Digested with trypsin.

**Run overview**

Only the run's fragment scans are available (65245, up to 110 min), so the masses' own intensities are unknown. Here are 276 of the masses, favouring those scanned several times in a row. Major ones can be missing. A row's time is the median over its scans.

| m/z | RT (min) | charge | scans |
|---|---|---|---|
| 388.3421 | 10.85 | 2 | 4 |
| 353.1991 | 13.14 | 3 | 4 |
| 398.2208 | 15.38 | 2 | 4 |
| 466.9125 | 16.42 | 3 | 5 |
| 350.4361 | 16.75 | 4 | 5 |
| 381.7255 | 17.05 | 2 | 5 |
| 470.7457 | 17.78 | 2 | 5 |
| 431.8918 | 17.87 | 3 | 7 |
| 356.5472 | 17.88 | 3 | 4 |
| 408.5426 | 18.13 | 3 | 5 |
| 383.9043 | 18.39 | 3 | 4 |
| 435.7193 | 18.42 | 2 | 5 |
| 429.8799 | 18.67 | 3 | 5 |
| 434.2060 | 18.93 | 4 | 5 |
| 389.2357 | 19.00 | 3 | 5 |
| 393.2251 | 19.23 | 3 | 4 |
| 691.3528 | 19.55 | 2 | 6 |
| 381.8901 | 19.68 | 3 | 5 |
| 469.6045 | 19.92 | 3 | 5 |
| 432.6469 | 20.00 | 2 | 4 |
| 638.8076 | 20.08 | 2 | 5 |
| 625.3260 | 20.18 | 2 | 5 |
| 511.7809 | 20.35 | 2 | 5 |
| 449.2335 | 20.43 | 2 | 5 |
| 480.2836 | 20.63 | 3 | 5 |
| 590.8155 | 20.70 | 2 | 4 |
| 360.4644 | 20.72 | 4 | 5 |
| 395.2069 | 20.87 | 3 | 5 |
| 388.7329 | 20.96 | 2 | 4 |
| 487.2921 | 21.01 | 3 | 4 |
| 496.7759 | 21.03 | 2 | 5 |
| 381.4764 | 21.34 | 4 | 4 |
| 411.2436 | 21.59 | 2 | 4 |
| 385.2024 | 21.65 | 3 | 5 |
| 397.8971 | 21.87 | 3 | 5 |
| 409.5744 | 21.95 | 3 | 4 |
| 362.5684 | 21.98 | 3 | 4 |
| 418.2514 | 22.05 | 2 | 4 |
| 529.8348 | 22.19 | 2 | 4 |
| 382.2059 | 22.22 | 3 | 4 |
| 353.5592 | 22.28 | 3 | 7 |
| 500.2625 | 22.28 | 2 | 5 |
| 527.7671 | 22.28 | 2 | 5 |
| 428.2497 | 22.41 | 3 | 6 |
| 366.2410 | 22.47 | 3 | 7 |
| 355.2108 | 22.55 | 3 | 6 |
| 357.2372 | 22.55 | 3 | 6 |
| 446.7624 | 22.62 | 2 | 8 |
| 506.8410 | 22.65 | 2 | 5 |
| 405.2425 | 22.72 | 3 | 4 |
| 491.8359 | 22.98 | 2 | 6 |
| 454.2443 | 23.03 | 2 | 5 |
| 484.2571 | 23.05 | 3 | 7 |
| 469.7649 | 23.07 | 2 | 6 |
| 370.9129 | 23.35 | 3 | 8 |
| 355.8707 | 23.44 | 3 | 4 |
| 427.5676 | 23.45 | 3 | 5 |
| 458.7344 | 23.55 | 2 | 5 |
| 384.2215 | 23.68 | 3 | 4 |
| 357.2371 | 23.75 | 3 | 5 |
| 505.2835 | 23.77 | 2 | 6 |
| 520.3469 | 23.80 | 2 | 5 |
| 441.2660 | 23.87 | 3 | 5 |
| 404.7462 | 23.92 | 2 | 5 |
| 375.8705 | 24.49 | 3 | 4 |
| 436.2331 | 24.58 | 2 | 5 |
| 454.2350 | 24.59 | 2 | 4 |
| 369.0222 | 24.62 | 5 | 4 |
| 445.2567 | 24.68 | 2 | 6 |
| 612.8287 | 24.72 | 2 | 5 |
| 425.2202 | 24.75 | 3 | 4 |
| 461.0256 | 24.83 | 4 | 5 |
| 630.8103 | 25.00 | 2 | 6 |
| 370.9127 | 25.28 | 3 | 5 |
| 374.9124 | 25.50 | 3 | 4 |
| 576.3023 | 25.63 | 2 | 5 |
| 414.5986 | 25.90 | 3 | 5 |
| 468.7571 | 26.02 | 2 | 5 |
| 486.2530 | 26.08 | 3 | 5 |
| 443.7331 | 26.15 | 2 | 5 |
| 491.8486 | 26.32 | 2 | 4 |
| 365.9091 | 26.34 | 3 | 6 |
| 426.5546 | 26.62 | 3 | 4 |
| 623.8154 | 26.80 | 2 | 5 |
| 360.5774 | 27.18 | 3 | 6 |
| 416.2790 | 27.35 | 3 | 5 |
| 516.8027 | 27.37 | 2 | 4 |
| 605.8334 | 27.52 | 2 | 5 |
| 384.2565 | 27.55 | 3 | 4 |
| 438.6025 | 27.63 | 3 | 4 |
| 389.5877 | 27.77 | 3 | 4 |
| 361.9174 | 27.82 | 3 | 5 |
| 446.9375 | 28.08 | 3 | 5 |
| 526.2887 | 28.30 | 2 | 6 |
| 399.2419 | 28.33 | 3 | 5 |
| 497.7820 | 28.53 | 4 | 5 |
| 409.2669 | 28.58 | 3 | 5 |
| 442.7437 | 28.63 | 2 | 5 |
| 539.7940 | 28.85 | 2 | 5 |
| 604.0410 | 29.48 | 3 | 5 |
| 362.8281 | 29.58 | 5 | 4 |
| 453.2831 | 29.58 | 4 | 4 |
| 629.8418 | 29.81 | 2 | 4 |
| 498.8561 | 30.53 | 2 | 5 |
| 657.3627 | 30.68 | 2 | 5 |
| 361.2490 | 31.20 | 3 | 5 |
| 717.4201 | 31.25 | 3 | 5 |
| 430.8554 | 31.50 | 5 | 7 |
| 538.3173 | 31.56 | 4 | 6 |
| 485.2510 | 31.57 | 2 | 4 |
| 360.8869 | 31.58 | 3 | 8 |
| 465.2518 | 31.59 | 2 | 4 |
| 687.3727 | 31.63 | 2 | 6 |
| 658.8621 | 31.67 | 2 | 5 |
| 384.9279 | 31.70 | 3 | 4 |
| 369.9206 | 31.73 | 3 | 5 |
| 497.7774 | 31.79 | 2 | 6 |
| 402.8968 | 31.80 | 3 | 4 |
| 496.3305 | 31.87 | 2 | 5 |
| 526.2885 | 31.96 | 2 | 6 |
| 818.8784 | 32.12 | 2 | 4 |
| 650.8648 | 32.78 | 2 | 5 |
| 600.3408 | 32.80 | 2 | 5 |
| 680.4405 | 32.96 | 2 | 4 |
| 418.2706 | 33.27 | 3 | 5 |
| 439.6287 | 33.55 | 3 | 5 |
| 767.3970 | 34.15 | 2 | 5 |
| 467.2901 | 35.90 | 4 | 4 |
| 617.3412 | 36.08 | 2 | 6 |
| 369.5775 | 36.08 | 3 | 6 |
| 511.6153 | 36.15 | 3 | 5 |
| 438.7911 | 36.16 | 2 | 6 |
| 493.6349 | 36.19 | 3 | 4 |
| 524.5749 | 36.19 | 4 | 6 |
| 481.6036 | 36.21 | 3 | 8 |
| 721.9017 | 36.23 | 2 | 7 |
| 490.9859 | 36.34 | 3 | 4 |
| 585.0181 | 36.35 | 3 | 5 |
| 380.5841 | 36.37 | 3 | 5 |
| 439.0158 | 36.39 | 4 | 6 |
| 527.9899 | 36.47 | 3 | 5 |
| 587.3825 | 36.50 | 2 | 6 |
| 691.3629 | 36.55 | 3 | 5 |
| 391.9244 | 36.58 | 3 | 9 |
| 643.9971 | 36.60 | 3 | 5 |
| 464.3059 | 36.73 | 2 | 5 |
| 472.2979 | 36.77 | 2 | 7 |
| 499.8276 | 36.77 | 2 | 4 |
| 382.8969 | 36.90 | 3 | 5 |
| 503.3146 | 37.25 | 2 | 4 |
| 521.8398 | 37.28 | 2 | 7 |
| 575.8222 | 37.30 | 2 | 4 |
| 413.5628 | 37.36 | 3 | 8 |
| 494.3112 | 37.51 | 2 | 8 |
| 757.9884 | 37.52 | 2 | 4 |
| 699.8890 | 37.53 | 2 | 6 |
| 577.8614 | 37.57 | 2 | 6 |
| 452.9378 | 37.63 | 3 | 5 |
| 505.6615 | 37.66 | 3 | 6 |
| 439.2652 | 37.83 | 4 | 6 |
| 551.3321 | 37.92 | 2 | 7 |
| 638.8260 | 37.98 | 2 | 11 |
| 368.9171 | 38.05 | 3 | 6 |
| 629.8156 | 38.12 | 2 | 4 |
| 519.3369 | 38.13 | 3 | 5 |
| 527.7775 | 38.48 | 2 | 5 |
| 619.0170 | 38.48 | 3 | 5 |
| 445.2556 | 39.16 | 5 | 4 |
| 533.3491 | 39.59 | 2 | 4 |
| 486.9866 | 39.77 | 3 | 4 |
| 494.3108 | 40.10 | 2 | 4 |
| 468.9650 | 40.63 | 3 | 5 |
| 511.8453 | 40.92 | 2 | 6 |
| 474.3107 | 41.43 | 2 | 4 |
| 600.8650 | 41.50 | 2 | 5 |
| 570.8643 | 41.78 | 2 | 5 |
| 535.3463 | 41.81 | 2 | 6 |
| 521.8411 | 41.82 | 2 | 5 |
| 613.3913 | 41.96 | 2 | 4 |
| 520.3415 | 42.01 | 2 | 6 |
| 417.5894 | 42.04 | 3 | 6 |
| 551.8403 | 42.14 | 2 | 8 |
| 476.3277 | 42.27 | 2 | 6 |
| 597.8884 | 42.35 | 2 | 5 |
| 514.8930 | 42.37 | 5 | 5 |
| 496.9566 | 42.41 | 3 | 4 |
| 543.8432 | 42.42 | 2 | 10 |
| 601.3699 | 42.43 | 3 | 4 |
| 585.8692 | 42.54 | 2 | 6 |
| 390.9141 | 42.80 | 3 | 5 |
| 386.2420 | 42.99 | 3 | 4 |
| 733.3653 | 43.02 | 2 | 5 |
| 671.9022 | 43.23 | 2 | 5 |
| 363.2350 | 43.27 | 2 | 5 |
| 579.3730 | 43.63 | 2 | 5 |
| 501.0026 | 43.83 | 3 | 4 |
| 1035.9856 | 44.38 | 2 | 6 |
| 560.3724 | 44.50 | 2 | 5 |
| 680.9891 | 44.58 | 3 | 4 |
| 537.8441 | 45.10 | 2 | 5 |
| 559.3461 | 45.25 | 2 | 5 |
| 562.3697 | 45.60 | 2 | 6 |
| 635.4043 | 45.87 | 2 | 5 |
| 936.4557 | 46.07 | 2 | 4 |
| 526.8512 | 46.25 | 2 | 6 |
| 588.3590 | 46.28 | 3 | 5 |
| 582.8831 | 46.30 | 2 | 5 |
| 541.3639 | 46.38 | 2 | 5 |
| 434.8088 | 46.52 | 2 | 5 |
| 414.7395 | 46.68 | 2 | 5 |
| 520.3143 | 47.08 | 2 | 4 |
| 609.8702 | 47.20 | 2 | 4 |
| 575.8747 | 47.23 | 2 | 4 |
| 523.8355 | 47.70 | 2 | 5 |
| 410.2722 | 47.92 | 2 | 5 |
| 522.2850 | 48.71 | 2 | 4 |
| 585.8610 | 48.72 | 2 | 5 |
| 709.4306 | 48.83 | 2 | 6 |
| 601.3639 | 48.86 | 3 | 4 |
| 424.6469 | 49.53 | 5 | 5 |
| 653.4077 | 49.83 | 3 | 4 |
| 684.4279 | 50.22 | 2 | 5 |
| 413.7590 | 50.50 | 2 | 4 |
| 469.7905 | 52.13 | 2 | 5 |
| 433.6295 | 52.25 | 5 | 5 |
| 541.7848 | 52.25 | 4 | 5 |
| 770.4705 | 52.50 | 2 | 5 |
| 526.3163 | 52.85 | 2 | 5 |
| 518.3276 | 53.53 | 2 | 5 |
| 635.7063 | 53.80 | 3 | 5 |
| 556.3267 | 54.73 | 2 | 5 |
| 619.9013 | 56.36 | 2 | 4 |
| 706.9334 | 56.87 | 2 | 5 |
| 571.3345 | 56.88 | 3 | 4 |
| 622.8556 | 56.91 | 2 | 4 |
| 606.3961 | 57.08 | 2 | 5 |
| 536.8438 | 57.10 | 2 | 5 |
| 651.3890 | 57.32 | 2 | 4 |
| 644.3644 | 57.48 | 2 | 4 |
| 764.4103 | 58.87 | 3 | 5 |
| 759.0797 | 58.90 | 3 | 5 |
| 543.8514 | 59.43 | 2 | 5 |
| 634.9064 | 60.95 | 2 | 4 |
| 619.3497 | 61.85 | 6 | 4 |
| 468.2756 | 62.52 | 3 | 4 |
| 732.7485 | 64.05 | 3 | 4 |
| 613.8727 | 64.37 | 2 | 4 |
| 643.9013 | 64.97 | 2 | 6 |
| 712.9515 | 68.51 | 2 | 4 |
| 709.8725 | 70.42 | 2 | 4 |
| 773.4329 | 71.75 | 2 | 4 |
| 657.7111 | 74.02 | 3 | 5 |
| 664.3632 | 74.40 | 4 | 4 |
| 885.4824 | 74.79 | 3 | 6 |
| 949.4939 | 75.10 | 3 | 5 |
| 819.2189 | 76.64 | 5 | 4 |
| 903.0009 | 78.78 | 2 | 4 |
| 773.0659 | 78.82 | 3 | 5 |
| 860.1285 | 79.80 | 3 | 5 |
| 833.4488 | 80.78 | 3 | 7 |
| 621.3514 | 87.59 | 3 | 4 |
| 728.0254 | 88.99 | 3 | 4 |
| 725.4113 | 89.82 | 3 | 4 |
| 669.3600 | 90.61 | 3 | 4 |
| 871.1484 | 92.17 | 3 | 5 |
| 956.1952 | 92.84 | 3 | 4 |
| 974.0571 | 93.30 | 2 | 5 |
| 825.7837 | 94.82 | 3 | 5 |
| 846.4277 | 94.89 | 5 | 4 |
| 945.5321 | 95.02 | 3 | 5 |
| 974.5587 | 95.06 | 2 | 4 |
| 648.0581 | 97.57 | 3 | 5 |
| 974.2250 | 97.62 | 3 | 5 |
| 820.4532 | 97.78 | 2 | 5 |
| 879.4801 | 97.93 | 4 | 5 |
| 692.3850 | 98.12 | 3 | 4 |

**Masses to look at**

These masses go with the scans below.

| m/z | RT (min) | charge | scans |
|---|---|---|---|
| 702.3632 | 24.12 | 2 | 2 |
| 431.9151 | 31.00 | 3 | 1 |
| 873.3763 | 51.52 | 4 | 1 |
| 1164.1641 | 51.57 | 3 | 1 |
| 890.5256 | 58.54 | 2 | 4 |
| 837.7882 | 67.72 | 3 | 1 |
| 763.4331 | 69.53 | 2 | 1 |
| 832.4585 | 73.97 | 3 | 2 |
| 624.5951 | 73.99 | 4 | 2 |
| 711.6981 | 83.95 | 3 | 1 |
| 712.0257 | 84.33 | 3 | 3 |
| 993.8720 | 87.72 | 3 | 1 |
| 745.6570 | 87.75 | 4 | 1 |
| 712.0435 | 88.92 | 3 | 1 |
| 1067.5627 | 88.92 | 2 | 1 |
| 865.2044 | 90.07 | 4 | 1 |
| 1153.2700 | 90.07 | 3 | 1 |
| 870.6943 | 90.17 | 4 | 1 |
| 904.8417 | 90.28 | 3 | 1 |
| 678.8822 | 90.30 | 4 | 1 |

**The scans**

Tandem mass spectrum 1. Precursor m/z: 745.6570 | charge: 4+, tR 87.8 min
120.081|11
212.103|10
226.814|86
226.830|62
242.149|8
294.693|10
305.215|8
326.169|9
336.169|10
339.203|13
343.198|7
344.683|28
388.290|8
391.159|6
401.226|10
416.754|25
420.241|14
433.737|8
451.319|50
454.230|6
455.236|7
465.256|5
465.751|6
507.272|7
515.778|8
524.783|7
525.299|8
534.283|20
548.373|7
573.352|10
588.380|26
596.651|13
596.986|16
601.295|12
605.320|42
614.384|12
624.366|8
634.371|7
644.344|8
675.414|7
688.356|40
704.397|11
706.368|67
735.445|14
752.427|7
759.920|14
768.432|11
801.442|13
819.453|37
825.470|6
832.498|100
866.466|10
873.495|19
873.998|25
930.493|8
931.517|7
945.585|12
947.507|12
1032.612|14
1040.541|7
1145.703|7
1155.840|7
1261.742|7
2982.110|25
Fragment annotation: y1 +K[TMTpro] = 451.319 | y2 +H = 588.380 | y2 2+ = 294.693 | y3 +F = 735.445 | y4 +P = 832.498 | y4 2+ = 416.754 | y5 +L = 945.585 | y6 +S = 1032.612 | y7 +L = 1145.703 | y7 2+ = 573.352 | y9 2+ +FD = 704.397 | y10 2+ +Q = 768.432 | y12 2+ +PL = 873.495 | b1 +[TMTpro]-D = 420.241 | b2 +N = 534.283 | b3 +A = 605.320 | b4 +T = 706.368 | b5 +L = 819.453 | b6 +Q = 947.507 | y10-NH3 2+ = 759.920 | b4-H2O = 688.356 | b5-H2O = 801.442 | int LQ = 242.149 | int DPL = 326.169 | int PLQ = 339.203 | int TLQ = 343.198 | int QFD = 391.159 | int DPLQ = 454.230 | int PLQFD = 601.295 | imm. F = 120.081 | cleaved tag = 305.215 | y12 2+ isotope = 873.998
Match: [TMTpro]-DNATLQTADPLQFDLSLPFHK[TMTpro] - 0.99

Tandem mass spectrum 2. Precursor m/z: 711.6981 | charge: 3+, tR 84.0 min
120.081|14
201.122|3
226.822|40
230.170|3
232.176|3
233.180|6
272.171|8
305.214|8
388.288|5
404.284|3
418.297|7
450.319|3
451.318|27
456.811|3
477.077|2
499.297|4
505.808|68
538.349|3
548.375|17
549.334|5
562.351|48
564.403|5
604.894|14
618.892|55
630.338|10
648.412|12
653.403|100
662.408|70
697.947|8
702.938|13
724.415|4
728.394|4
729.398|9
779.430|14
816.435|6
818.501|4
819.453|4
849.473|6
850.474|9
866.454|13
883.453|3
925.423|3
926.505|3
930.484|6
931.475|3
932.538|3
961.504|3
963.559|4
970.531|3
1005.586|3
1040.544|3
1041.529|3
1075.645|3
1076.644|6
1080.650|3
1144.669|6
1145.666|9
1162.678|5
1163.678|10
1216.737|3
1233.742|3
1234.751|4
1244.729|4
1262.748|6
Fragment annotation: y2 +PR = 272.171 | y4 +QV = 499.297 | y5 +M = 630.338 | y6 +V = 729.398 | y7 +S = 816.435 | y8 +N = 930.484 | b1 +[TMTpro]-L = 418.297 | b2 +M = 549.334 | b4 +TE = 779.430 | b5 +F = 926.505 | b6 +N = 1040.544 | imm. F = 120.081 | cleaved tag = 305.214
Match: [TMTpro]-LMTEFNYNSVMQVPR - 0.90

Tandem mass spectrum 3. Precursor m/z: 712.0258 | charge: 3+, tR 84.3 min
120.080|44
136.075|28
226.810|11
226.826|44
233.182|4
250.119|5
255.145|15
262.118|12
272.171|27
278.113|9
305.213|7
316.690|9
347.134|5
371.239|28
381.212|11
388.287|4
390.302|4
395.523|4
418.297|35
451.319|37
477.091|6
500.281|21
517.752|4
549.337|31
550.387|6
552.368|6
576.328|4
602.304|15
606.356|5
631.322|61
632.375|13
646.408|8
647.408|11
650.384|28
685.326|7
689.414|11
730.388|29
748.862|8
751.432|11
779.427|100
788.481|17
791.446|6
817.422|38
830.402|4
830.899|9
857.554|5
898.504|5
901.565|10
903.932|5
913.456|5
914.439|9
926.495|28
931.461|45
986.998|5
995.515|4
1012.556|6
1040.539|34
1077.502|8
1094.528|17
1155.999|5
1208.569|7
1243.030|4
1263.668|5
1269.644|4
Compared with scan 2, the neutral mass is about 0.98 Da heavier. Recurring here: that scan's b1, b2, b4, b5, b6 and y2. Shifted by that mass: that scan's y4 to 500.281, y5 to 631.322, y6 to 730.388, y7 to 817.422, y8 to 931.461.
Fragment annotation: y2 +PR = 272.171 | y3 +V = 371.239 | y4 +Q[Deamidated] = 500.281 | y5 +M = 631.322 | y6 +V = 730.388 | y7 +S = 817.422 | y8 +N = 931.461 | y9 +Y = 1094.528 | y10 +N = 1208.569 | b1 +[TMTpro]-L = 418.297 | b2 +M = 549.337 | b3 +T = 650.384 | b4 +E = 779.427 | b5 +F = 926.495 | b6 +N = 1040.539 | y2-NH3 = 255.145 | y8-H2O = 913.456 | y8-NH3 = 914.439 | y9-NH3 = 1077.502 | b3-H2O = 632.375 | a1 = 390.302 | a4 = 751.432 | a5 = 898.504 | int NY-CO = 250.119 | int FN = 262.118 | int NY = 278.113 | imm. F = 120.080 | imm. Y = 136.075 | cleaved tag = 305.213
Match: [TMTpro]-LMTEFNYNSVMQ[Deamidated]VPR - 0.99

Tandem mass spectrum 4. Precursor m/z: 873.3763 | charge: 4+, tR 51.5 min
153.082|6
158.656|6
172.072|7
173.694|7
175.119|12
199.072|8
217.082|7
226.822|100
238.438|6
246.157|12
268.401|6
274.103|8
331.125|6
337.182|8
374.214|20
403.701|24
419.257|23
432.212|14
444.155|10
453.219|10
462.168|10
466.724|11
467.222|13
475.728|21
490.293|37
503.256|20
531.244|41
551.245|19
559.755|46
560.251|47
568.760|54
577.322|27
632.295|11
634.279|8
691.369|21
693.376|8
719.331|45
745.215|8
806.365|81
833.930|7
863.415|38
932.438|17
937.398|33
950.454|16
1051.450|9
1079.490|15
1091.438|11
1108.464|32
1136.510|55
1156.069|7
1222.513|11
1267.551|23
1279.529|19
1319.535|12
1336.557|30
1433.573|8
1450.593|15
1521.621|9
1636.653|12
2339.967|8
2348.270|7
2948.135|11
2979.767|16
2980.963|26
Fragment annotation: y1 +R = 175.119 | y2 +A = 246.157 | y3 +Q = 374.214 | y4 +E = 503.256 | y5 +E = 632.295 | y6 +S = 719.331 | y7 +S = 806.365 | y8 +M = 937.398 | y9 +N = 1051.450 | y10 +G = 1108.464 | y11 +N = 1222.513 | y12 +G = 1279.529 | y13 +G = 1336.557 | y14 +N = 1450.593 | y15 +A = 1521.621 | y16 +D = 1636.653 | b1 +[TMTpro]-N = 419.257 | b2 +A = 490.293 | b3 +S = 577.322 | b4 +N = 691.369 | b6 +DG = 863.415 | b7 +S = 950.454 | b8 +E = 1079.490 | b9 +G = 1136.510 | b10 +M = 1267.551 | y10-NH3 = 1091.438 | y13-NH3 = 1319.535 | y14-NH3 = 1433.573 | b7-H2O = 932.438 | int NG = 172.072 | int SE-H2O = 199.072 | int SE = 217.082 | int GSE = 274.103 | int GSEG = 331.125
Match: [TMTpro]-NASNDGSEGMLGAGTGMDANGGNGNMSSEEQAR - 0.99

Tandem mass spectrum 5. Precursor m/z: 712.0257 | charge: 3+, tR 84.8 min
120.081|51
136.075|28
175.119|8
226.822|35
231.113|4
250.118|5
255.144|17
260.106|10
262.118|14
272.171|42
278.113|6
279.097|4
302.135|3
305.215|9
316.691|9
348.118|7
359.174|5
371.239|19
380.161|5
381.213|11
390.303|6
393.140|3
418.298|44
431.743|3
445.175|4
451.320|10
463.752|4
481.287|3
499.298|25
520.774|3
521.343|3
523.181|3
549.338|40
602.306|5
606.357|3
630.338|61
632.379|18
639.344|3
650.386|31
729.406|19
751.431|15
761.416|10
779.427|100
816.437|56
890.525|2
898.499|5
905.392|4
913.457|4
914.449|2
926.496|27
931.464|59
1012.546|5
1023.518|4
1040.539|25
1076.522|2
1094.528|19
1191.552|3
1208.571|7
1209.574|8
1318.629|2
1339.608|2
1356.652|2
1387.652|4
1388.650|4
The same precursor as scan 3 and at about the same time. A modification may sit on another residue here, which would move the fragments between the two sites. The peaks in common include that scan's b4, b5, b6, y2, y3, y8, y9 and y10.
Fragment annotation: y1 +R = 175.119 | y2 +P = 272.171 | y3 +V = 371.239 | y4 +Q = 499.298 | y5 +M = 630.338 | y6 +V = 729.406 | y7 +S = 816.437 | y8 +N[Deamidated] = 931.464 | y9 +Y = 1094.528 | y10 +N = 1208.571 | b1 +[TMTpro]-L = 418.298 | b2 +M = 549.338 | b3 +T = 650.386 | b4 +E = 779.427 | b5 +F = 926.496 | b6 +N = 1040.539 | b8 +YN[Deamidated] = 1318.629 | y2-NH3 = 255.144 | y4-H2O = 481.287 | y8-H2O = 913.457 | y9-H2O = 1076.522 | y10-NH3 = 1191.552 | b3-H2O = 632.379 | b4-H2O = 761.416 | b6-NH3 = 1023.518 | b9-H2O = 1387.652 | a1 = 390.303 | a2 = 521.343 | a4 = 751.431 | a5 = 898.499 | a6 = 1012.546 | int NY-CO = 250.118 | int MQ = 260.106 | int FN = 262.118 | int NY = 278.113 | int YN[Deamidated] = 279.097 | int N[Deamidated]SV = 302.135 | int VMQ = 359.174 | int NYN[Deamidated] = 393.140 | imm. F = 120.081 | imm. Y = 136.075 | cleaved tag = 305.215 | y10 isotope = 1209.574 | b9-H2O isotope = 1388.650
Match: [TMTpro]-LMTEFNYN[Deamidated]SVMQVPR - 0.99

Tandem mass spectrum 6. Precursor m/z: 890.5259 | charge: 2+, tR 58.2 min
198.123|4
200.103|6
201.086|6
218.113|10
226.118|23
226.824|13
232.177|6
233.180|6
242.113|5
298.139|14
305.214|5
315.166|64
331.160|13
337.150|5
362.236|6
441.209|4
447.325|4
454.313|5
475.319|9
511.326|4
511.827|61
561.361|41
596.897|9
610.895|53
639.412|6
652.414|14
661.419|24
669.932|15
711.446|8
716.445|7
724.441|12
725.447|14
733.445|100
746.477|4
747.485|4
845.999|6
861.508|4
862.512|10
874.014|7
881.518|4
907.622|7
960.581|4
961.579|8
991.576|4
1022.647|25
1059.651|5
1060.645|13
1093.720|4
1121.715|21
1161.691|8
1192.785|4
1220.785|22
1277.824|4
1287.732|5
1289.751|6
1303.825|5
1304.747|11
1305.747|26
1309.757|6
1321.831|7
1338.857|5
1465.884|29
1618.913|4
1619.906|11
Fragment annotation: none
Match: unassigned

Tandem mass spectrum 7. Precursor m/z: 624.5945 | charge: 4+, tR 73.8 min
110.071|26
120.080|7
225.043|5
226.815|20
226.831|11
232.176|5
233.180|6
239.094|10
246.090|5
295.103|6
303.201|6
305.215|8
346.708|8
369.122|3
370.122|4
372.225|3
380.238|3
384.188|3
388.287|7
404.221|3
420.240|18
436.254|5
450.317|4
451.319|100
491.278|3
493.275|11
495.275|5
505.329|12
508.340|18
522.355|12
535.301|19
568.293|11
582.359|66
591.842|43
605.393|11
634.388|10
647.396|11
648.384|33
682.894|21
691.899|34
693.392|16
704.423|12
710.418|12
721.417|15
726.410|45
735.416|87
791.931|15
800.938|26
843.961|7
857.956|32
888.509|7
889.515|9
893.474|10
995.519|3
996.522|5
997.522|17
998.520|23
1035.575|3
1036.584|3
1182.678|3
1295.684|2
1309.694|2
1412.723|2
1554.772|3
Fragment annotation: y1 +K[TMTpro] = 451.319 | y2 +M = 582.359 | y3 +Q = 710.418 | b1 +[TMTpro]-D = 420.240 | b7 2+ = 535.301 | b8 +L = 1182.678 | b8 2+ = 591.842 | b9 2+ +I = 648.384 | b10 2+ +S = 691.899 | b11 2+ +S = 735.416 | b12 2+ +M = 800.938 | b13 2+ +N = 857.956 | b14 2+ +A = 893.474 | y3-NH3 = 693.392 | y9-H2O = 1295.684 | b10-H2O 2+ = 682.894 | b11-H2O 2+ = 726.410 | b12-H2O 2+ = 791.931 | int MN = 246.090 | cleaved tag = 305.215
Match: [TMTpro]-DVRPPAELISSMNAQMK[TMTpro] - 0.99

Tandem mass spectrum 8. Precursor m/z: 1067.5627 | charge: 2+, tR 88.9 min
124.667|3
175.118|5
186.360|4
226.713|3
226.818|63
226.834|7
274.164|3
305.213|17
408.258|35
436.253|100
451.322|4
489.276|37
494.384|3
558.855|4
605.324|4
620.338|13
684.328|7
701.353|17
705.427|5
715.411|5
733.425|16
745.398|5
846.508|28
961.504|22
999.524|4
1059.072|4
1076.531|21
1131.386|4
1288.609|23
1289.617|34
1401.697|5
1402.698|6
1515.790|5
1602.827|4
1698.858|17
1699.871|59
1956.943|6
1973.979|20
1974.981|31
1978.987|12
Fragment annotation: y1 +R = 175.118 | y4 +VNT = 489.276 | y6 +PD = 701.353 | y8 +FI = 961.504 | y9 +D = 1076.531 | y11 +PD = 1288.609 | y12 +L = 1401.697 | y15 +PSL = 1698.858 | b1 +[TMTpro]-M = 436.253 | b3 +PS = 620.338 | b4 +L = 733.425 | b5 +L = 846.508 | y6-NH3 = 684.328 | b4-H2O = 715.411 | a1 = 408.258 | a4 = 705.427 | cleaved tag = 305.213 | y11 isotope = 1289.617 | y12 isotope = 1402.698
Match: [TMTpro]-MPSLLPDDFIPDVNTR - 0.99

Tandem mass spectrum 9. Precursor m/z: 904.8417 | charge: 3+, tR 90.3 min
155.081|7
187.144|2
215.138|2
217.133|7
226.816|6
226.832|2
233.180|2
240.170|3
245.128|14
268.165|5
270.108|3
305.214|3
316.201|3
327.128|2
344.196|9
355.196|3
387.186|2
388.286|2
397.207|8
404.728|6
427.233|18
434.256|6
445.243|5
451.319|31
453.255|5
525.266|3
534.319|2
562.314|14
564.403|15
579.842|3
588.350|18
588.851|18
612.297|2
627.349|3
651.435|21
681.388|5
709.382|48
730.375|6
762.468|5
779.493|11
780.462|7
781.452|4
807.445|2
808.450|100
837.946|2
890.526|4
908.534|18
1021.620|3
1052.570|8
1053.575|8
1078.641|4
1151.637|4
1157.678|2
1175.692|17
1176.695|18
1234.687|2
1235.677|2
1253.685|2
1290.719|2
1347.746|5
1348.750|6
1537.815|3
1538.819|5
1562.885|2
Fragment annotation: y1 +K[TMTpro] = 451.319 | y2 +L = 564.403 | y3 +S = 651.435 | y4 +Q = 779.493 | y5 +E = 908.534 | y6 +I = 1021.620 | y7 +G = 1078.641 | y8 +P = 1175.692 | y8 2+ = 588.350 | y9 +D = 1290.719 | y10 +G = 1347.746 | b1 +[TMTpro]-E = 434.256 | b3 +GA = 562.314 | b4 +F = 709.382 | b5 +V = 808.450 | b7 +PF = 1052.570 | b8 +V = 1151.637 | b12 = 1537.815 | y4-NH3 = 762.468 | y5-H2O = 890.526 | y8-H2O = 1157.678 | y8-NH3 2+ = 579.842 | b9-H2O = 1234.687 | a3 = 534.319 | a4 = 681.388 | int PG = 155.081 | int TL-CO = 187.144 | int TL = 215.138 | int PF-CO = 217.133 | int PF = 245.128 | int PGI = 268.165 | int GDP = 270.108 | int GDPG = 327.128 | int FVP = 344.196 | int TLGD = 387.186 | int PGIE = 397.207 | int PFVT = 445.243 | int PGIEQ = 525.266 | int PGIEQS = 612.297 | cleaved tag = 305.214 | y8 2+ isotope = 588.851 | b7 isotope = 1053.575 | y8 isotope = 1176.695 | y10 isotope = 1348.750 | b12 isotope = 1538.819
Match: [TMTpro]-EGAFVPFVTLGDPGIEQSLK[TMTpro] - 0.99

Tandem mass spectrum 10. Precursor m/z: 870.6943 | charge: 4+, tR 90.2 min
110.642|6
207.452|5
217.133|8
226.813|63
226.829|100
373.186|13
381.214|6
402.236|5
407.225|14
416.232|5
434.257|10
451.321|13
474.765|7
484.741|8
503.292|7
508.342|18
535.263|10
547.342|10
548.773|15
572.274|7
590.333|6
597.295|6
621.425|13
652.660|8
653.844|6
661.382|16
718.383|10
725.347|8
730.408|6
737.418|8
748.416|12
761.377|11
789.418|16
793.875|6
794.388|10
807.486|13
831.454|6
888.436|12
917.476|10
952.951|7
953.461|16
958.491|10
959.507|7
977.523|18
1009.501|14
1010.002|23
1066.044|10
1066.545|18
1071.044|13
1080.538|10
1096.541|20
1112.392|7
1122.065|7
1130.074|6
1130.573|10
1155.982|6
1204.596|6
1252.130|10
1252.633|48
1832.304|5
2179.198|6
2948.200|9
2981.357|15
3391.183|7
Fragment annotation: none
Match: unidentified

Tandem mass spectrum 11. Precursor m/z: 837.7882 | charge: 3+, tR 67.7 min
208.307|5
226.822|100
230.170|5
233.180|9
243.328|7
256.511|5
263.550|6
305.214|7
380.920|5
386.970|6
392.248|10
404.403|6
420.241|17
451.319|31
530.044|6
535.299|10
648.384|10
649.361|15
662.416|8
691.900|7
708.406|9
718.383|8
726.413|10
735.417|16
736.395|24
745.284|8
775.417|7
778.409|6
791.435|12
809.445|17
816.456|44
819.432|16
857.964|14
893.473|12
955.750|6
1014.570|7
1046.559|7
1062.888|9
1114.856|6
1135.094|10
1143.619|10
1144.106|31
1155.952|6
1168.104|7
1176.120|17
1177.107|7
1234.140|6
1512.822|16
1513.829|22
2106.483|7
Against scan 7, the neutral mass is about 15.99 Da heavier. The peaks in common include that scan's b1, b7 2+, b9 2+, b10 2+, b11 2+, b13 2+, b14 2+ and y1. Moved by the same mass: scan 7's y3 to 726.413.
Fragment annotation: y1 +K[TMTpro] = 451.319 | y3 +QM[Oxidation] = 726.413 | y16 2+ = 1046.559 | b1 +[TMTpro]-D = 420.241 | b7 2+ = 535.299 | b9 2+ +LI = 648.384 | b10 2+ +S = 691.900 | b11 2+ +S = 735.417 | b13 2+ +MN = 857.964 | b14 2+ +A = 893.473 | y3-CH4SO = 662.416 | y3-H2O = 708.406 | y16-CH4SO 2+ = 1014.570 | a1 = 392.248 | p-CH4SO 3+ = 816.456 | cleaved tag = 305.214
Match: [TMTpro]-DVRPPAELISSMNAQM[Oxidation]K[TMTpro] - 0.99

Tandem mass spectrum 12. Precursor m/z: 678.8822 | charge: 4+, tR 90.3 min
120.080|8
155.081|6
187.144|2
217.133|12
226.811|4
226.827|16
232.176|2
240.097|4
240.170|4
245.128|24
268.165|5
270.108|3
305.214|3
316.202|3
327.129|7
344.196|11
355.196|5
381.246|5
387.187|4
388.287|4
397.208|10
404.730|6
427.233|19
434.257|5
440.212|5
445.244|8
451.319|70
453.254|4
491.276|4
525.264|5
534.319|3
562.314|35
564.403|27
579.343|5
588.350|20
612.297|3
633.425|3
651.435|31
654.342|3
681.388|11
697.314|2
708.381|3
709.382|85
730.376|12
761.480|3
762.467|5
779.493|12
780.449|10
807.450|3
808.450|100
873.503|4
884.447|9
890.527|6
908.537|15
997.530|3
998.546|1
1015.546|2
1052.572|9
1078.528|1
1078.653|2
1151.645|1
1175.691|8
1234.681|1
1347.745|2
The same neutral mass as scan 9, in a different charge state and at about the same time. Recurring here: scan 9's y1, y2, y3, y4, y5, y8, y8 2+ and y10.
Fragment annotation: y1 +K[TMTpro] = 451.319 | y2 +L = 564.403 | y3 +S = 651.435 | y4 +Q = 779.493 | y5 +E = 908.537 | y8 +PGI = 1175.691 | y8 2+ = 588.350 | y10 +GD = 1347.745 | b1 +[TMTpro]-E = 434.257 | b2 +G = 491.276 | b3 +A = 562.314 | b4 +F = 709.382 | b5 +V = 808.450 | b7 +PF = 1052.572 | b8 +V = 1151.645 | y3-H2O = 633.425 | y4-H2O = 761.480 | y4-NH3 = 762.467 | y4-H2O 2+ = 381.246 | y5-H2O = 890.527 | y8-H2O 2+ = 579.343 | b9-H2O = 1234.681 | a3 = 534.319 | a4 = 681.388 | int PG = 155.081 | int PF-CO = 217.133 | int PF = 245.128 | int PGI = 268.165 | int GDP = 270.108 | int GDPG = 327.129 | int FVP = 344.196 | int TLGD = 387.187 | int PGIE = 397.208 | int PFVT = 445.244 | int PGIEQ = 525.264 | int PGIEQS = 612.297 | imm. F = 120.080 | cleaved tag = 305.214
Match: [TMTpro]-EGAFVPFVTLGDPGIEQSLK[TMTpro] - 0.99

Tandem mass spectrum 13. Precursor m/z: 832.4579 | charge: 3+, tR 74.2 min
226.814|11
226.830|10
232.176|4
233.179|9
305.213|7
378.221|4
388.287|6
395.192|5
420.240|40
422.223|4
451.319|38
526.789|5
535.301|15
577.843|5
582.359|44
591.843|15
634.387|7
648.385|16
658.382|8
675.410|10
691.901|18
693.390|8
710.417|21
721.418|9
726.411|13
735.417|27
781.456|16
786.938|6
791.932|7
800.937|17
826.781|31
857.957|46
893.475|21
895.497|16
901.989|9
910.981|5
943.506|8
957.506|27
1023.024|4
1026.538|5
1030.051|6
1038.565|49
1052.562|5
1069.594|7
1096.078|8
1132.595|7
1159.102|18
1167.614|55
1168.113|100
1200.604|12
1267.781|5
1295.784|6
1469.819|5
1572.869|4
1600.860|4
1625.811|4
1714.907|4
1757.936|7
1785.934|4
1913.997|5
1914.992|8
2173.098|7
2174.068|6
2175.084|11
The same neutral mass as scan 7, at another charge and at about the same time. Recurring here: that scan's b10 2+, b11 2+, b12 2+, b13 2+, b14 2+, y1, y2 and y3.
Fragment annotation: y1 +K[TMTpro] = 451.319 | y2 +M = 582.359 | y3 +Q = 710.417 | y4 +A = 781.456 | y5 +N = 895.497 | y6 +M = 1026.538 | y8 +SS = 1200.604 | y14 2+ = 910.981 | y16 2+ +VR = 1038.565 | b1 +[TMTpro]-D = 420.240 | b3 +VR = 675.410 | b7 = 1069.594 | b7 2+ = 535.301 | b8 2+ +L = 591.843 | b9 2+ +I = 648.385 | b10 2+ +S = 691.901 | b11 +S = 1469.819 | b11 2+ = 735.417 | b12 +M = 1600.860 | b12 2+ = 800.937 | b13 +N = 1714.907 | b13 2+ = 857.957 | b14 +A = 1785.934 | b14 2+ = 893.475 | b15 +Q = 1913.997 | b15 2+ = 957.506 | b16 2+ +M = 1023.024 | y3-NH3 = 693.390 | y16-NH3 2+ = 1030.051 | b3-NH3 = 658.382 | b4-NH3 2+ = 378.221 | b7-NH3 = 1052.562 | b7-NH3 2+ = 526.789 | b11-H2O 2+ = 726.411 | b12-H2O 2+ = 791.932 | a12 = 1572.869 | p-NH3 3+ = 826.781 | int PPAE = 395.192 | cleaved tag = 305.213 | b15 isotope = 1914.992
Match: [TMTpro]-DVRPPAELISSMNAQMK[TMTpro] - 0.99

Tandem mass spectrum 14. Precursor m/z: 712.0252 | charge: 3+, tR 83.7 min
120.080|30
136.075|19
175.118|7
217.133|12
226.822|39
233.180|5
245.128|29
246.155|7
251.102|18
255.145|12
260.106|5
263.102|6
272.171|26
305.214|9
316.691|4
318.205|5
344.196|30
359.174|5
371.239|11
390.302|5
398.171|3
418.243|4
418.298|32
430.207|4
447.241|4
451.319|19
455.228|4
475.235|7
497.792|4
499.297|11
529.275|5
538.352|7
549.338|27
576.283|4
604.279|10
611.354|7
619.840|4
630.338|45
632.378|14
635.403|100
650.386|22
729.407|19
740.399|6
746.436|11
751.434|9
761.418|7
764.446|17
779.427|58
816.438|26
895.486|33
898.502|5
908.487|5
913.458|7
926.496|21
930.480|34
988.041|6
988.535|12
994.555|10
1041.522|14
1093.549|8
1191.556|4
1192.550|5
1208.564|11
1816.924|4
Same precursor as scan 5. A modification may sit on another residue here, which would move the fragments between the two sites. Recurring here: that scan's y1, y2, y3, y4, y5, y6, y7 and y10.
Fragment annotation: y1 +R = 175.118 | y2 +P = 272.171 | y3 +V = 371.239 | y4 +Q = 499.297 | y5 +M = 630.338 | y6 +V = 729.407 | y7 +S = 816.438 | y8 +N = 930.480 | y9 +Y = 1093.549 | y10 +N[Deamidated] = 1208.564 | b1 +[TMTpro]-L = 418.298 | b2 +M = 549.338 | b3 +T = 650.386 | b4 +E = 779.427 | b5 +F = 926.496 | b6 +N[Deamidated] = 1041.522 | y2-NH3 = 255.145 | y8-NH3 = 913.458 | b3-H2O = 632.378 | b4-H2O = 761.418 | b5-H2O = 908.487 | a1 = 390.302 | a4 = 751.434 | a5 = 898.502 | int MQ = 260.106 | int FN[Deamidated] = 263.102 | int VMQ = 359.174 | imm. F = 120.080 | imm. Y = 136.075 | cleaved tag = 305.214
Match: [TMTpro]-LMTEFN[Deamidated]YNSVMQVPR - 0.99

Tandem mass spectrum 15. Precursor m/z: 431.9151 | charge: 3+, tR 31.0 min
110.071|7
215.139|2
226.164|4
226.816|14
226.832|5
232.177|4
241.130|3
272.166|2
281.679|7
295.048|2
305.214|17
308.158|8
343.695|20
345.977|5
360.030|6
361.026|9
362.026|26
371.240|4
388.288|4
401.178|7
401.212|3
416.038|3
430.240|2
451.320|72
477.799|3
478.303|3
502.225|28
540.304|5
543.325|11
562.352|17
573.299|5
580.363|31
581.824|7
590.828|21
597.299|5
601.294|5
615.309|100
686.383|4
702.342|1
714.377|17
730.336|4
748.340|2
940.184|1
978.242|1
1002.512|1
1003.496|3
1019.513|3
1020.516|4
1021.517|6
Fragment annotation: y1 +K[TMTpro] = 451.320 | y1 2+ = 226.164 | y2 +E = 580.363 | y6 2+ = 540.304 | y7 2+ +T = 590.828 | b2 +LT = 215.139 | b3 +R = 371.240 | b5 +ED = 615.309 | b5 2+ = 308.158 | b6 +V = 714.377 | y2-H2O = 562.352 | y2-H2O 2+ = 281.679 | y7-H2O 2+ = 581.824 | b5-H2O = 597.299 | a6 = 686.383 | int RED = 401.178 | int TRED = 502.225 | cleaved tag = 305.214
Match: LTREDVEK[TMTpro] - 0.70; alternatively ITREDVEK[TMTpro] - 0.25
The sequence fits with Ile and with Leu.

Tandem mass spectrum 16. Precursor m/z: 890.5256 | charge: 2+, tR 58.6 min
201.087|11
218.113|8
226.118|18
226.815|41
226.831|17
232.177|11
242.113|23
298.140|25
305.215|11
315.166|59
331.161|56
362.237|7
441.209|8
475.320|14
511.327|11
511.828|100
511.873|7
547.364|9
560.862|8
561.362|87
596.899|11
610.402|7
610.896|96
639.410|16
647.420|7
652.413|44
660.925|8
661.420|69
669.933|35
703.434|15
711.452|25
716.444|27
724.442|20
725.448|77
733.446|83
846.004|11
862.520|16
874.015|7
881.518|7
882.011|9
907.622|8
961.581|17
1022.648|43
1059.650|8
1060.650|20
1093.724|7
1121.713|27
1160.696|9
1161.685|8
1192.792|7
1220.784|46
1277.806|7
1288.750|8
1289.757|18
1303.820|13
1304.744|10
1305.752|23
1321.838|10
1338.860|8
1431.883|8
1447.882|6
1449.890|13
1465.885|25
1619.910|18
Fragment annotation: y2 +QA = 218.113 | y3 +P[Oxidation] = 331.161 | b1 +[TMTpro]-G = 362.237 | b2 +I = 475.320 | b3 +K[TMTpro] = 907.622 | b4 +D = 1022.648 | b5 +V = 1121.713 | b5 2+ = 561.362 | b6 +V = 1220.784 | b6 2+ = 610.896 | b7 +T = 1321.838 | b7 2+ = 661.420 | b8 +Q = 1449.890 | b8 2+ = 725.448 | b10 2+ +P[Oxidation]Q = 846.004 | y2-NH3 = 201.087 | y4-H2O = 441.209 | b7-H2O = 1303.820 | b7-H2O 2+ = 652.413 | b8-H2O = 1431.883 | b8-H2O 2+ = 716.444 | a5 = 1093.724 | a6 = 1192.792 | p-H2O 2+ = 881.518 | p-NH3 2+ = 882.011 | int QP[Oxidation] = 242.113 | cleaved tag = 305.215
Match: [TMTpro]-GIK[TMTpro]DVVTQP[Oxidation]QA - 0.55

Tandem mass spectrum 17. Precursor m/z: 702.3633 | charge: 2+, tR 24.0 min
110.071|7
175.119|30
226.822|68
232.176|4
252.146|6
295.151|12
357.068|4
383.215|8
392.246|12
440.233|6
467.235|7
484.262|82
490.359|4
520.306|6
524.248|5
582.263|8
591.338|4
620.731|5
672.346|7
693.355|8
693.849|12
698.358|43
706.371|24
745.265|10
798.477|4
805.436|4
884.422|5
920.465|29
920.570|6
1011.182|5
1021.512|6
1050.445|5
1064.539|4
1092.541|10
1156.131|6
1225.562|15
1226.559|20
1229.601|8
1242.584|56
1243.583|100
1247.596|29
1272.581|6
Fragment annotation: y1 +R = 175.119 | y3 +AH = 383.215 | y4 +T = 484.262 | y6 +VD = 698.358 | y8 +AD = 884.422 | b1 +[TMTpro]-S = 392.246 | b2 +Q = 520.306 | b3 +A = 591.338 | b4 +D = 706.371 | b5 +V = 805.436 | b6 +D = 920.465 | b7 +T = 1021.512 | b8 +A = 1092.541 | b9 +H = 1229.601 | y2-NH3 = 295.151 | y4-NH3 = 467.235 | y5-NH3 = 582.263 | p-H2O 2+ = 693.355 | p-NH3 2+ = 693.849 | imm. H = 110.071
Match: [TMTpro]-SQADVDTAHR - 0.99

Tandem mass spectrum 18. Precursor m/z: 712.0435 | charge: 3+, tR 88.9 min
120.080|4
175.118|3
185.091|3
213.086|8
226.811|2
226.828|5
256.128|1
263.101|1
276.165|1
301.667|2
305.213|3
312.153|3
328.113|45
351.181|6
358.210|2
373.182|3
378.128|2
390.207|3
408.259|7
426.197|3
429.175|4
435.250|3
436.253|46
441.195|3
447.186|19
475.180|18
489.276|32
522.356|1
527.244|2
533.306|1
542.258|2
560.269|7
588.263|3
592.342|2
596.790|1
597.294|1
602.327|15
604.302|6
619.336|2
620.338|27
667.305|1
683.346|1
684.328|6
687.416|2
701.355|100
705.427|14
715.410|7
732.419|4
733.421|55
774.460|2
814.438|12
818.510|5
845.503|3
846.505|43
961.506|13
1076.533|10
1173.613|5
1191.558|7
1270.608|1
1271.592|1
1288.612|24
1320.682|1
Same neutral mass as scan 8, in a different charge state and at about the same time. Recurring here: that scan's b4, b5, y1, y4, y6, y8, y9 and y11.
Fragment annotation: y1 +R = 175.118 | y2 +T = 276.165 | y3 +N = 390.207 | y4 +V = 489.276 | y5 +D = 604.302 | y6 +P = 701.355 | y6 2+ = 351.181 | y7 +I = 814.438 | y8 +F = 961.506 | y9 +D = 1076.533 | y10 +D = 1191.558 | y11 +P = 1288.612 | b1 +[TMTpro]-M = 436.253 | b2 +P = 533.306 | b3 +S = 620.338 | b4 +L = 733.421 | b5 +L = 846.505 | b8 +PDD = 1173.613 | b9 +F = 1320.682 | y3-NH3 = 373.182 | y6-H2O = 683.346 | y6-NH3 = 684.328 | y11-H2O = 1270.608 | y11-NH3 = 1271.592 | b3-H2O = 602.327 | b4-H2O = 715.410 | a1 = 408.259 | a3 = 592.342 | a4 = 705.427 | a5 = 818.510 | int PS = 185.091 | int PD = 213.086 | int DF = 263.101 | int PDV = 312.153 | int PDD = 328.113 | int FIP = 358.210 | int DDF = 378.128 | int PDVN = 426.197 | int LPDD = 441.195 | int PDDF = 475.180 | int PDVNT = 527.244 | int PDDFI = 588.263 | imm. F = 120.080 | cleaved tag = 305.213
Match: [TMTpro]-MPSLLPDDFIPDVNTR - 0.99

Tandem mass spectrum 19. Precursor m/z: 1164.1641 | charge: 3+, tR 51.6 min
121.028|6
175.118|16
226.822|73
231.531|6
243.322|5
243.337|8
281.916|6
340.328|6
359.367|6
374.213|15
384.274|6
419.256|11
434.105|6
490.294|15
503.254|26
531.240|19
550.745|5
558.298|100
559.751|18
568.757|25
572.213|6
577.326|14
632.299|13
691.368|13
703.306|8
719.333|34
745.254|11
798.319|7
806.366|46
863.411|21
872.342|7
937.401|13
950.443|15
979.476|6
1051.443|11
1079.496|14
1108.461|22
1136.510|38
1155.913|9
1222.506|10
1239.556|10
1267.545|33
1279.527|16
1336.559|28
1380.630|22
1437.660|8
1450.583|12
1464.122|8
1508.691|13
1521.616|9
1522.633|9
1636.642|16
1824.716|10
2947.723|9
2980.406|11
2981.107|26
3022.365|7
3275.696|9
Same neutral mass as scan 4, at another charge and at about the same time. The peaks in common include scan 4's y9, y10, y11, y12, y13, y14, y15 and y16.
Fragment annotation: y1 +R = 175.118 | y3 +QA = 374.213 | y4 +E = 503.254 | y5 +E = 632.299 | y6 +S = 719.333 | y7 +S = 806.366 | y8 +M = 937.401 | y9 +N = 1051.443 | y10 +G = 1108.461 | y11 +N = 1222.506 | y12 +G = 1279.527 | y13 +G = 1336.559 | y14 +N = 1450.583 | y15 +A = 1521.616 | y16 +D = 1636.642 | y18 +GM = 1824.716 | b1 +[TMTpro]-N = 419.256 | b2 +A = 490.294 | b3 +S = 577.326 | b4 +N = 691.368 | b6 +DG = 863.411 | b7 +S = 950.443 | b8 +E = 1079.496 | b9 +G = 1136.510 | b10 +M = 1267.545 | b11 +L = 1380.630 | b12 +G = 1437.660 | b13 +A = 1508.691 | a10 = 1239.556 | y15 isotope = 1522.633
Match: [TMTpro]-NASNDGSEGMLGAGTGMDANGGNGNMSSEEQAR - 0.99

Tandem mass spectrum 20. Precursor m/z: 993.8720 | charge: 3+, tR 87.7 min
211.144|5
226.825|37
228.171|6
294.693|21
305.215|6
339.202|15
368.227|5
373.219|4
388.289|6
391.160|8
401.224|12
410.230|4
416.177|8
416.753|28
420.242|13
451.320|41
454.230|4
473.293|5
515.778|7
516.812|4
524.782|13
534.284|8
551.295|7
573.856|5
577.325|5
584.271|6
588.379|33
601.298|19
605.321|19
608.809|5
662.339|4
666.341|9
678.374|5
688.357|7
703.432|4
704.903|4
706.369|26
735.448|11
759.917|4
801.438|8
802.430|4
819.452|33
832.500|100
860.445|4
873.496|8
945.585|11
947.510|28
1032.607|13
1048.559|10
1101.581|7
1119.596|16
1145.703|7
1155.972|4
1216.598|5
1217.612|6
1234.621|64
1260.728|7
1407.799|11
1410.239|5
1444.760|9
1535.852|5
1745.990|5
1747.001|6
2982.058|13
Same neutral mass as scan 1, at another charge and at about the same time. Recurring here: that scan's y2 2+, y3, y4, y4 2+, y5, y6, y7 and y12 2+.
Fragment annotation: y1 +K[TMTpro] = 451.320 | y2 +H = 588.379 | y2 2+ = 294.693 | y3 +F = 735.448 | y3 2+ = 368.227 | y4 +P = 832.500 | y4 2+ = 416.753 | y5 +L = 945.585 | y5 2+ = 473.293 | y6 +S = 1032.607 | y6 2+ = 516.812 | y7 +L = 1145.703 | y8 +D = 1260.728 | y9 +F = 1407.799 | y10 +Q = 1535.852 | y12 +PL = 1745.990 | y12 2+ = 873.496 | b1 +[TMTpro]-D = 420.242 | b2 +N = 534.284 | b3 +A = 605.321 | b4 +T = 706.369 | b5 +L = 819.452 | b6 +Q = 947.510 | b7 +T = 1048.559 | b8 +A = 1119.596 | b9 +D = 1234.621 | b11 +PL = 1444.760 | y10-NH3 2+ = 759.917 | b4-H2O = 688.357 | b5-H2O = 801.438 | b5-NH3 = 802.430 | b8-H2O = 1101.581 | a3 = 577.325 | a4 = 678.374 | int PL = 211.144 | int PLQ = 339.202 | int QFD = 391.160 | int QTAD = 416.177 | int DPLQ = 454.230 | int PLQFD = 601.298 | cleaved tag = 305.215 | y12 isotope = 1747.001
Match: [TMTpro]-DNATLQTADPLQFDLSLPFHK[TMTpro] - 0.99

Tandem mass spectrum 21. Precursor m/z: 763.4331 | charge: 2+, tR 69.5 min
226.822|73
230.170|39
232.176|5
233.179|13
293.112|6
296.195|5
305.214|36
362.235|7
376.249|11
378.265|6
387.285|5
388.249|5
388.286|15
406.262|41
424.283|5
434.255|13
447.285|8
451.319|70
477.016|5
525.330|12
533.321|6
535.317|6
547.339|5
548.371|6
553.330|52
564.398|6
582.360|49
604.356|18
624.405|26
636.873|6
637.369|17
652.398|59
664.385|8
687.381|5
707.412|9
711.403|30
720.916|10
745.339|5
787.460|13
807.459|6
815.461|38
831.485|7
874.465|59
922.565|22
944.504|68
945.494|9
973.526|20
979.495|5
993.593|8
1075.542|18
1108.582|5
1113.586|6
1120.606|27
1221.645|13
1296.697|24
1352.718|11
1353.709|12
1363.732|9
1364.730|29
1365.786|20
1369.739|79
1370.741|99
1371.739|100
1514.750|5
Fragment annotation: y1 +K[TMTpro] = 451.319 | y2 +M = 582.360 | y3 +E = 711.403 | y4 +Y = 874.465 | y5 +V = 973.526 | y6 +F = 1120.606 | b1 +[TMTpro]-T = 406.262 | b2 +F = 553.330 | b3 +V = 652.398 | b4 +Y = 815.461 | b5 +E = 944.504 | b6 +M = 1075.542 | b2-H2O = 535.317 | a1 = 378.265 | a2 = 525.330 | a3 = 624.405 | int YE = 293.112 | cleaved tag = 305.214
Match: [TMTpro]-TFVYEMK[TMTpro] - 0.99

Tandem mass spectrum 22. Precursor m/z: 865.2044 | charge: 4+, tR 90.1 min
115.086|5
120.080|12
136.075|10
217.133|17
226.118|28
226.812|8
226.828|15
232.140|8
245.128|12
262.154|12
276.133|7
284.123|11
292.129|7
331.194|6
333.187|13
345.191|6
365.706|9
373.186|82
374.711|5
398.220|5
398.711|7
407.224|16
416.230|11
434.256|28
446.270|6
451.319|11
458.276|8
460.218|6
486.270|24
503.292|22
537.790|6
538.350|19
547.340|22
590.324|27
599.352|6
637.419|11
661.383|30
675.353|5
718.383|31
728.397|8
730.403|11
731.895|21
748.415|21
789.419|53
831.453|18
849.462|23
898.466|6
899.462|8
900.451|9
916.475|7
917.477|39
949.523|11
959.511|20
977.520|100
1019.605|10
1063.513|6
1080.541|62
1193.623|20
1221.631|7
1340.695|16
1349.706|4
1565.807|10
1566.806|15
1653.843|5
Fragment annotation: y2 +GR = 232.140 | y3 +T = 333.187 | y4 +L = 446.270 | y5 +G = 503.292 | y6 +S = 590.324 | y7 +Q = 718.383 | y8 +A = 789.419 | y9 +Q = 917.477 | y10 +Y = 1080.541 | y11 +I = 1193.623 | y12 +F = 1340.695 | y14 +PQ = 1565.807 | b1 +[TMTpro]-E = 434.256 | b2 +L = 547.340 | b3 +N = 661.383 | b4 +S = 748.415 | b5 +T = 849.462 | b6 +Q = 977.520 | b8 +PF = 1221.631 | b9 +Q = 1349.706 | y5-NH3 = 486.270 | y9-H2O = 899.462 | y9-NH3 = 900.451 | y10-NH3 = 1063.513 | b4-H2O = 730.403 | b5-H2O = 831.453 | b6-H2O = 959.511 | a6 = 949.523 | int PF-CO = 217.133 | int QP = 226.118 | int PF = 245.128 | int FQ = 276.133 | int YQ = 292.129 | int QPF = 373.186 | int SPQF = 460.218 | int PFQLL = 599.352 | int PFQLLE = 728.397 | imm. F = 120.080 | imm. Y = 136.075 | y14 isotope = 1566.806
Match: [TMTpro]-ELNSTQPFQLLETSPQFIYQAQSGLTGR - 0.99

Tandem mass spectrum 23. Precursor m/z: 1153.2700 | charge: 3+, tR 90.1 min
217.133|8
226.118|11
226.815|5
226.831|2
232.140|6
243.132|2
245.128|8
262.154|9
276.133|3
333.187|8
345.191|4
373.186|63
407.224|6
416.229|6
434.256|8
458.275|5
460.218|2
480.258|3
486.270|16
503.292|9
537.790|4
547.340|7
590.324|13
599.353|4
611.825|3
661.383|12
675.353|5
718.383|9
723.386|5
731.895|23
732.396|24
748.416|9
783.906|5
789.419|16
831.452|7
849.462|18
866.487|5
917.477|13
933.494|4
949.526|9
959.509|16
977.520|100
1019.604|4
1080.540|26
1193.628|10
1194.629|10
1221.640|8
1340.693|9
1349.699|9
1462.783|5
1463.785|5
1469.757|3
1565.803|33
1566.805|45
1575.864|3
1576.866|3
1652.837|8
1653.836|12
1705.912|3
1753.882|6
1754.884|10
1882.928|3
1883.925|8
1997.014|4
Same neutral mass as scan 22, at another charge and at about the same time. Shared peaks include that scan's y6, y7, y8, y9, y10, y11, y12 and y14.
Fragment annotation: y2 +GR = 232.140 | y3 +T = 333.187 | y5 +GL = 503.292 | y6 +S = 590.324 | y7 +Q = 718.383 | y8 +A = 789.419 | y9 +Q = 917.477 | y10 +Y = 1080.540 | y11 +I = 1193.628 | y12 +F = 1340.693 | y14 +PQ = 1565.803 | y15 +S = 1652.837 | y16 +T = 1753.882 | y17 +E = 1882.928 | b1 +[TMTpro]-E = 434.256 | b2 +L = 547.340 | b3 +N = 661.383 | b4 +S = 748.416 | b5 +T = 849.462 | b6 +Q = 977.520 | b8 +PF = 1221.640 | b9 +Q = 1349.699 | b10 +L = 1462.783 | b11 +L = 1575.864 | y5-NH3 = 486.270 | b5-H2O = 831.452 | b6-H2O = 959.509 | a6 = 949.526 | int PF-CO = 217.133 | int QP = 226.118 | int LE = 243.132 | int PF = 245.128 | int FQ = 276.133 | int QPF = 373.186 | int SPQF = 460.218 | int PFQLL = 599.353 | y11 isotope = 1194.629 | b10 isotope = 1463.785 | y14 isotope = 1566.805 | b11 isotope = 1576.866 | y15 isotope = 1653.836 | y16 isotope = 1754.884
Match: [TMTpro]-ELNSTQPFQLLETSPQFIYQAQSGLTGR - 0.99

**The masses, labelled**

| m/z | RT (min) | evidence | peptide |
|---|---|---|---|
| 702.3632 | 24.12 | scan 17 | [TMTpro]-SQADVDTAHR |
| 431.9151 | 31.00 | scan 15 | LTREDVEK[TMTpro] (I or L uncertain) |
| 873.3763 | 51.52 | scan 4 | [TMTpro]-NASNDGSEGMLGAGTGMDANGGNGNMSSEEQAR |
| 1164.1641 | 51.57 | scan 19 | [TMTpro]-NASNDGSEGMLGAGTGMDANGGNGNMSSEEQAR |
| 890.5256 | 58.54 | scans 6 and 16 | [TMTpro]-GIK[TMTpro]DVVTQP[Oxidation]QA (uncertain) |
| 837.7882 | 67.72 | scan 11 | [TMTpro]-DVRPPAELISSMNAQM[Oxidation]K[TMTpro] |
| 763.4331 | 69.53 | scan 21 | [TMTpro]-TFVYEMK[TMTpro] |
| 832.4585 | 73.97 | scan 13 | [TMTpro]-DVRPPAELISSMNAQMK[TMTpro] |
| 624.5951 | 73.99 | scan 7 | [TMTpro]-DVRPPAELISSMNAQMK[TMTpro] |
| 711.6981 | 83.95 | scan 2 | [TMTpro]-LMTEFNYNSVMQVPR |
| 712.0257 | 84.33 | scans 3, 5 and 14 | [TMTpro]-LMTEFNYN[Deamidated]SVMQVPR |
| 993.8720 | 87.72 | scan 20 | [TMTpro]-DNATLQTADPLQFDLSLPFHK[TMTpro] |
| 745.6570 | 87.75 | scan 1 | [TMTpro]-DNATLQTADPLQFDLSLPFHK[TMTpro] |
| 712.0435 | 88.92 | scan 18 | [TMTpro]-MPSLLPDDFIPDVNTR |
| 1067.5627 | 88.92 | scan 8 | [TMTpro]-MPSLLPDDFIPDVNTR |
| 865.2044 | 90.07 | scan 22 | [TMTpro]-ELNSTQPFQLLETSPQFIYQAQSGLTGR |
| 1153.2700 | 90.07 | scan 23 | [TMTpro]-ELNSTQPFQLLETSPQFIYQAQSGLTGR |
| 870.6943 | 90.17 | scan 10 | unassigned |
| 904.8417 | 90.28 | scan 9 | [TMTpro]-EGAFVPFVTLGDPGIEQSLK[TMTpro] |
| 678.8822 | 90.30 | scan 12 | [TMTpro]-EGAFVPFVTLGDPGIEQSLK[TMTpro] |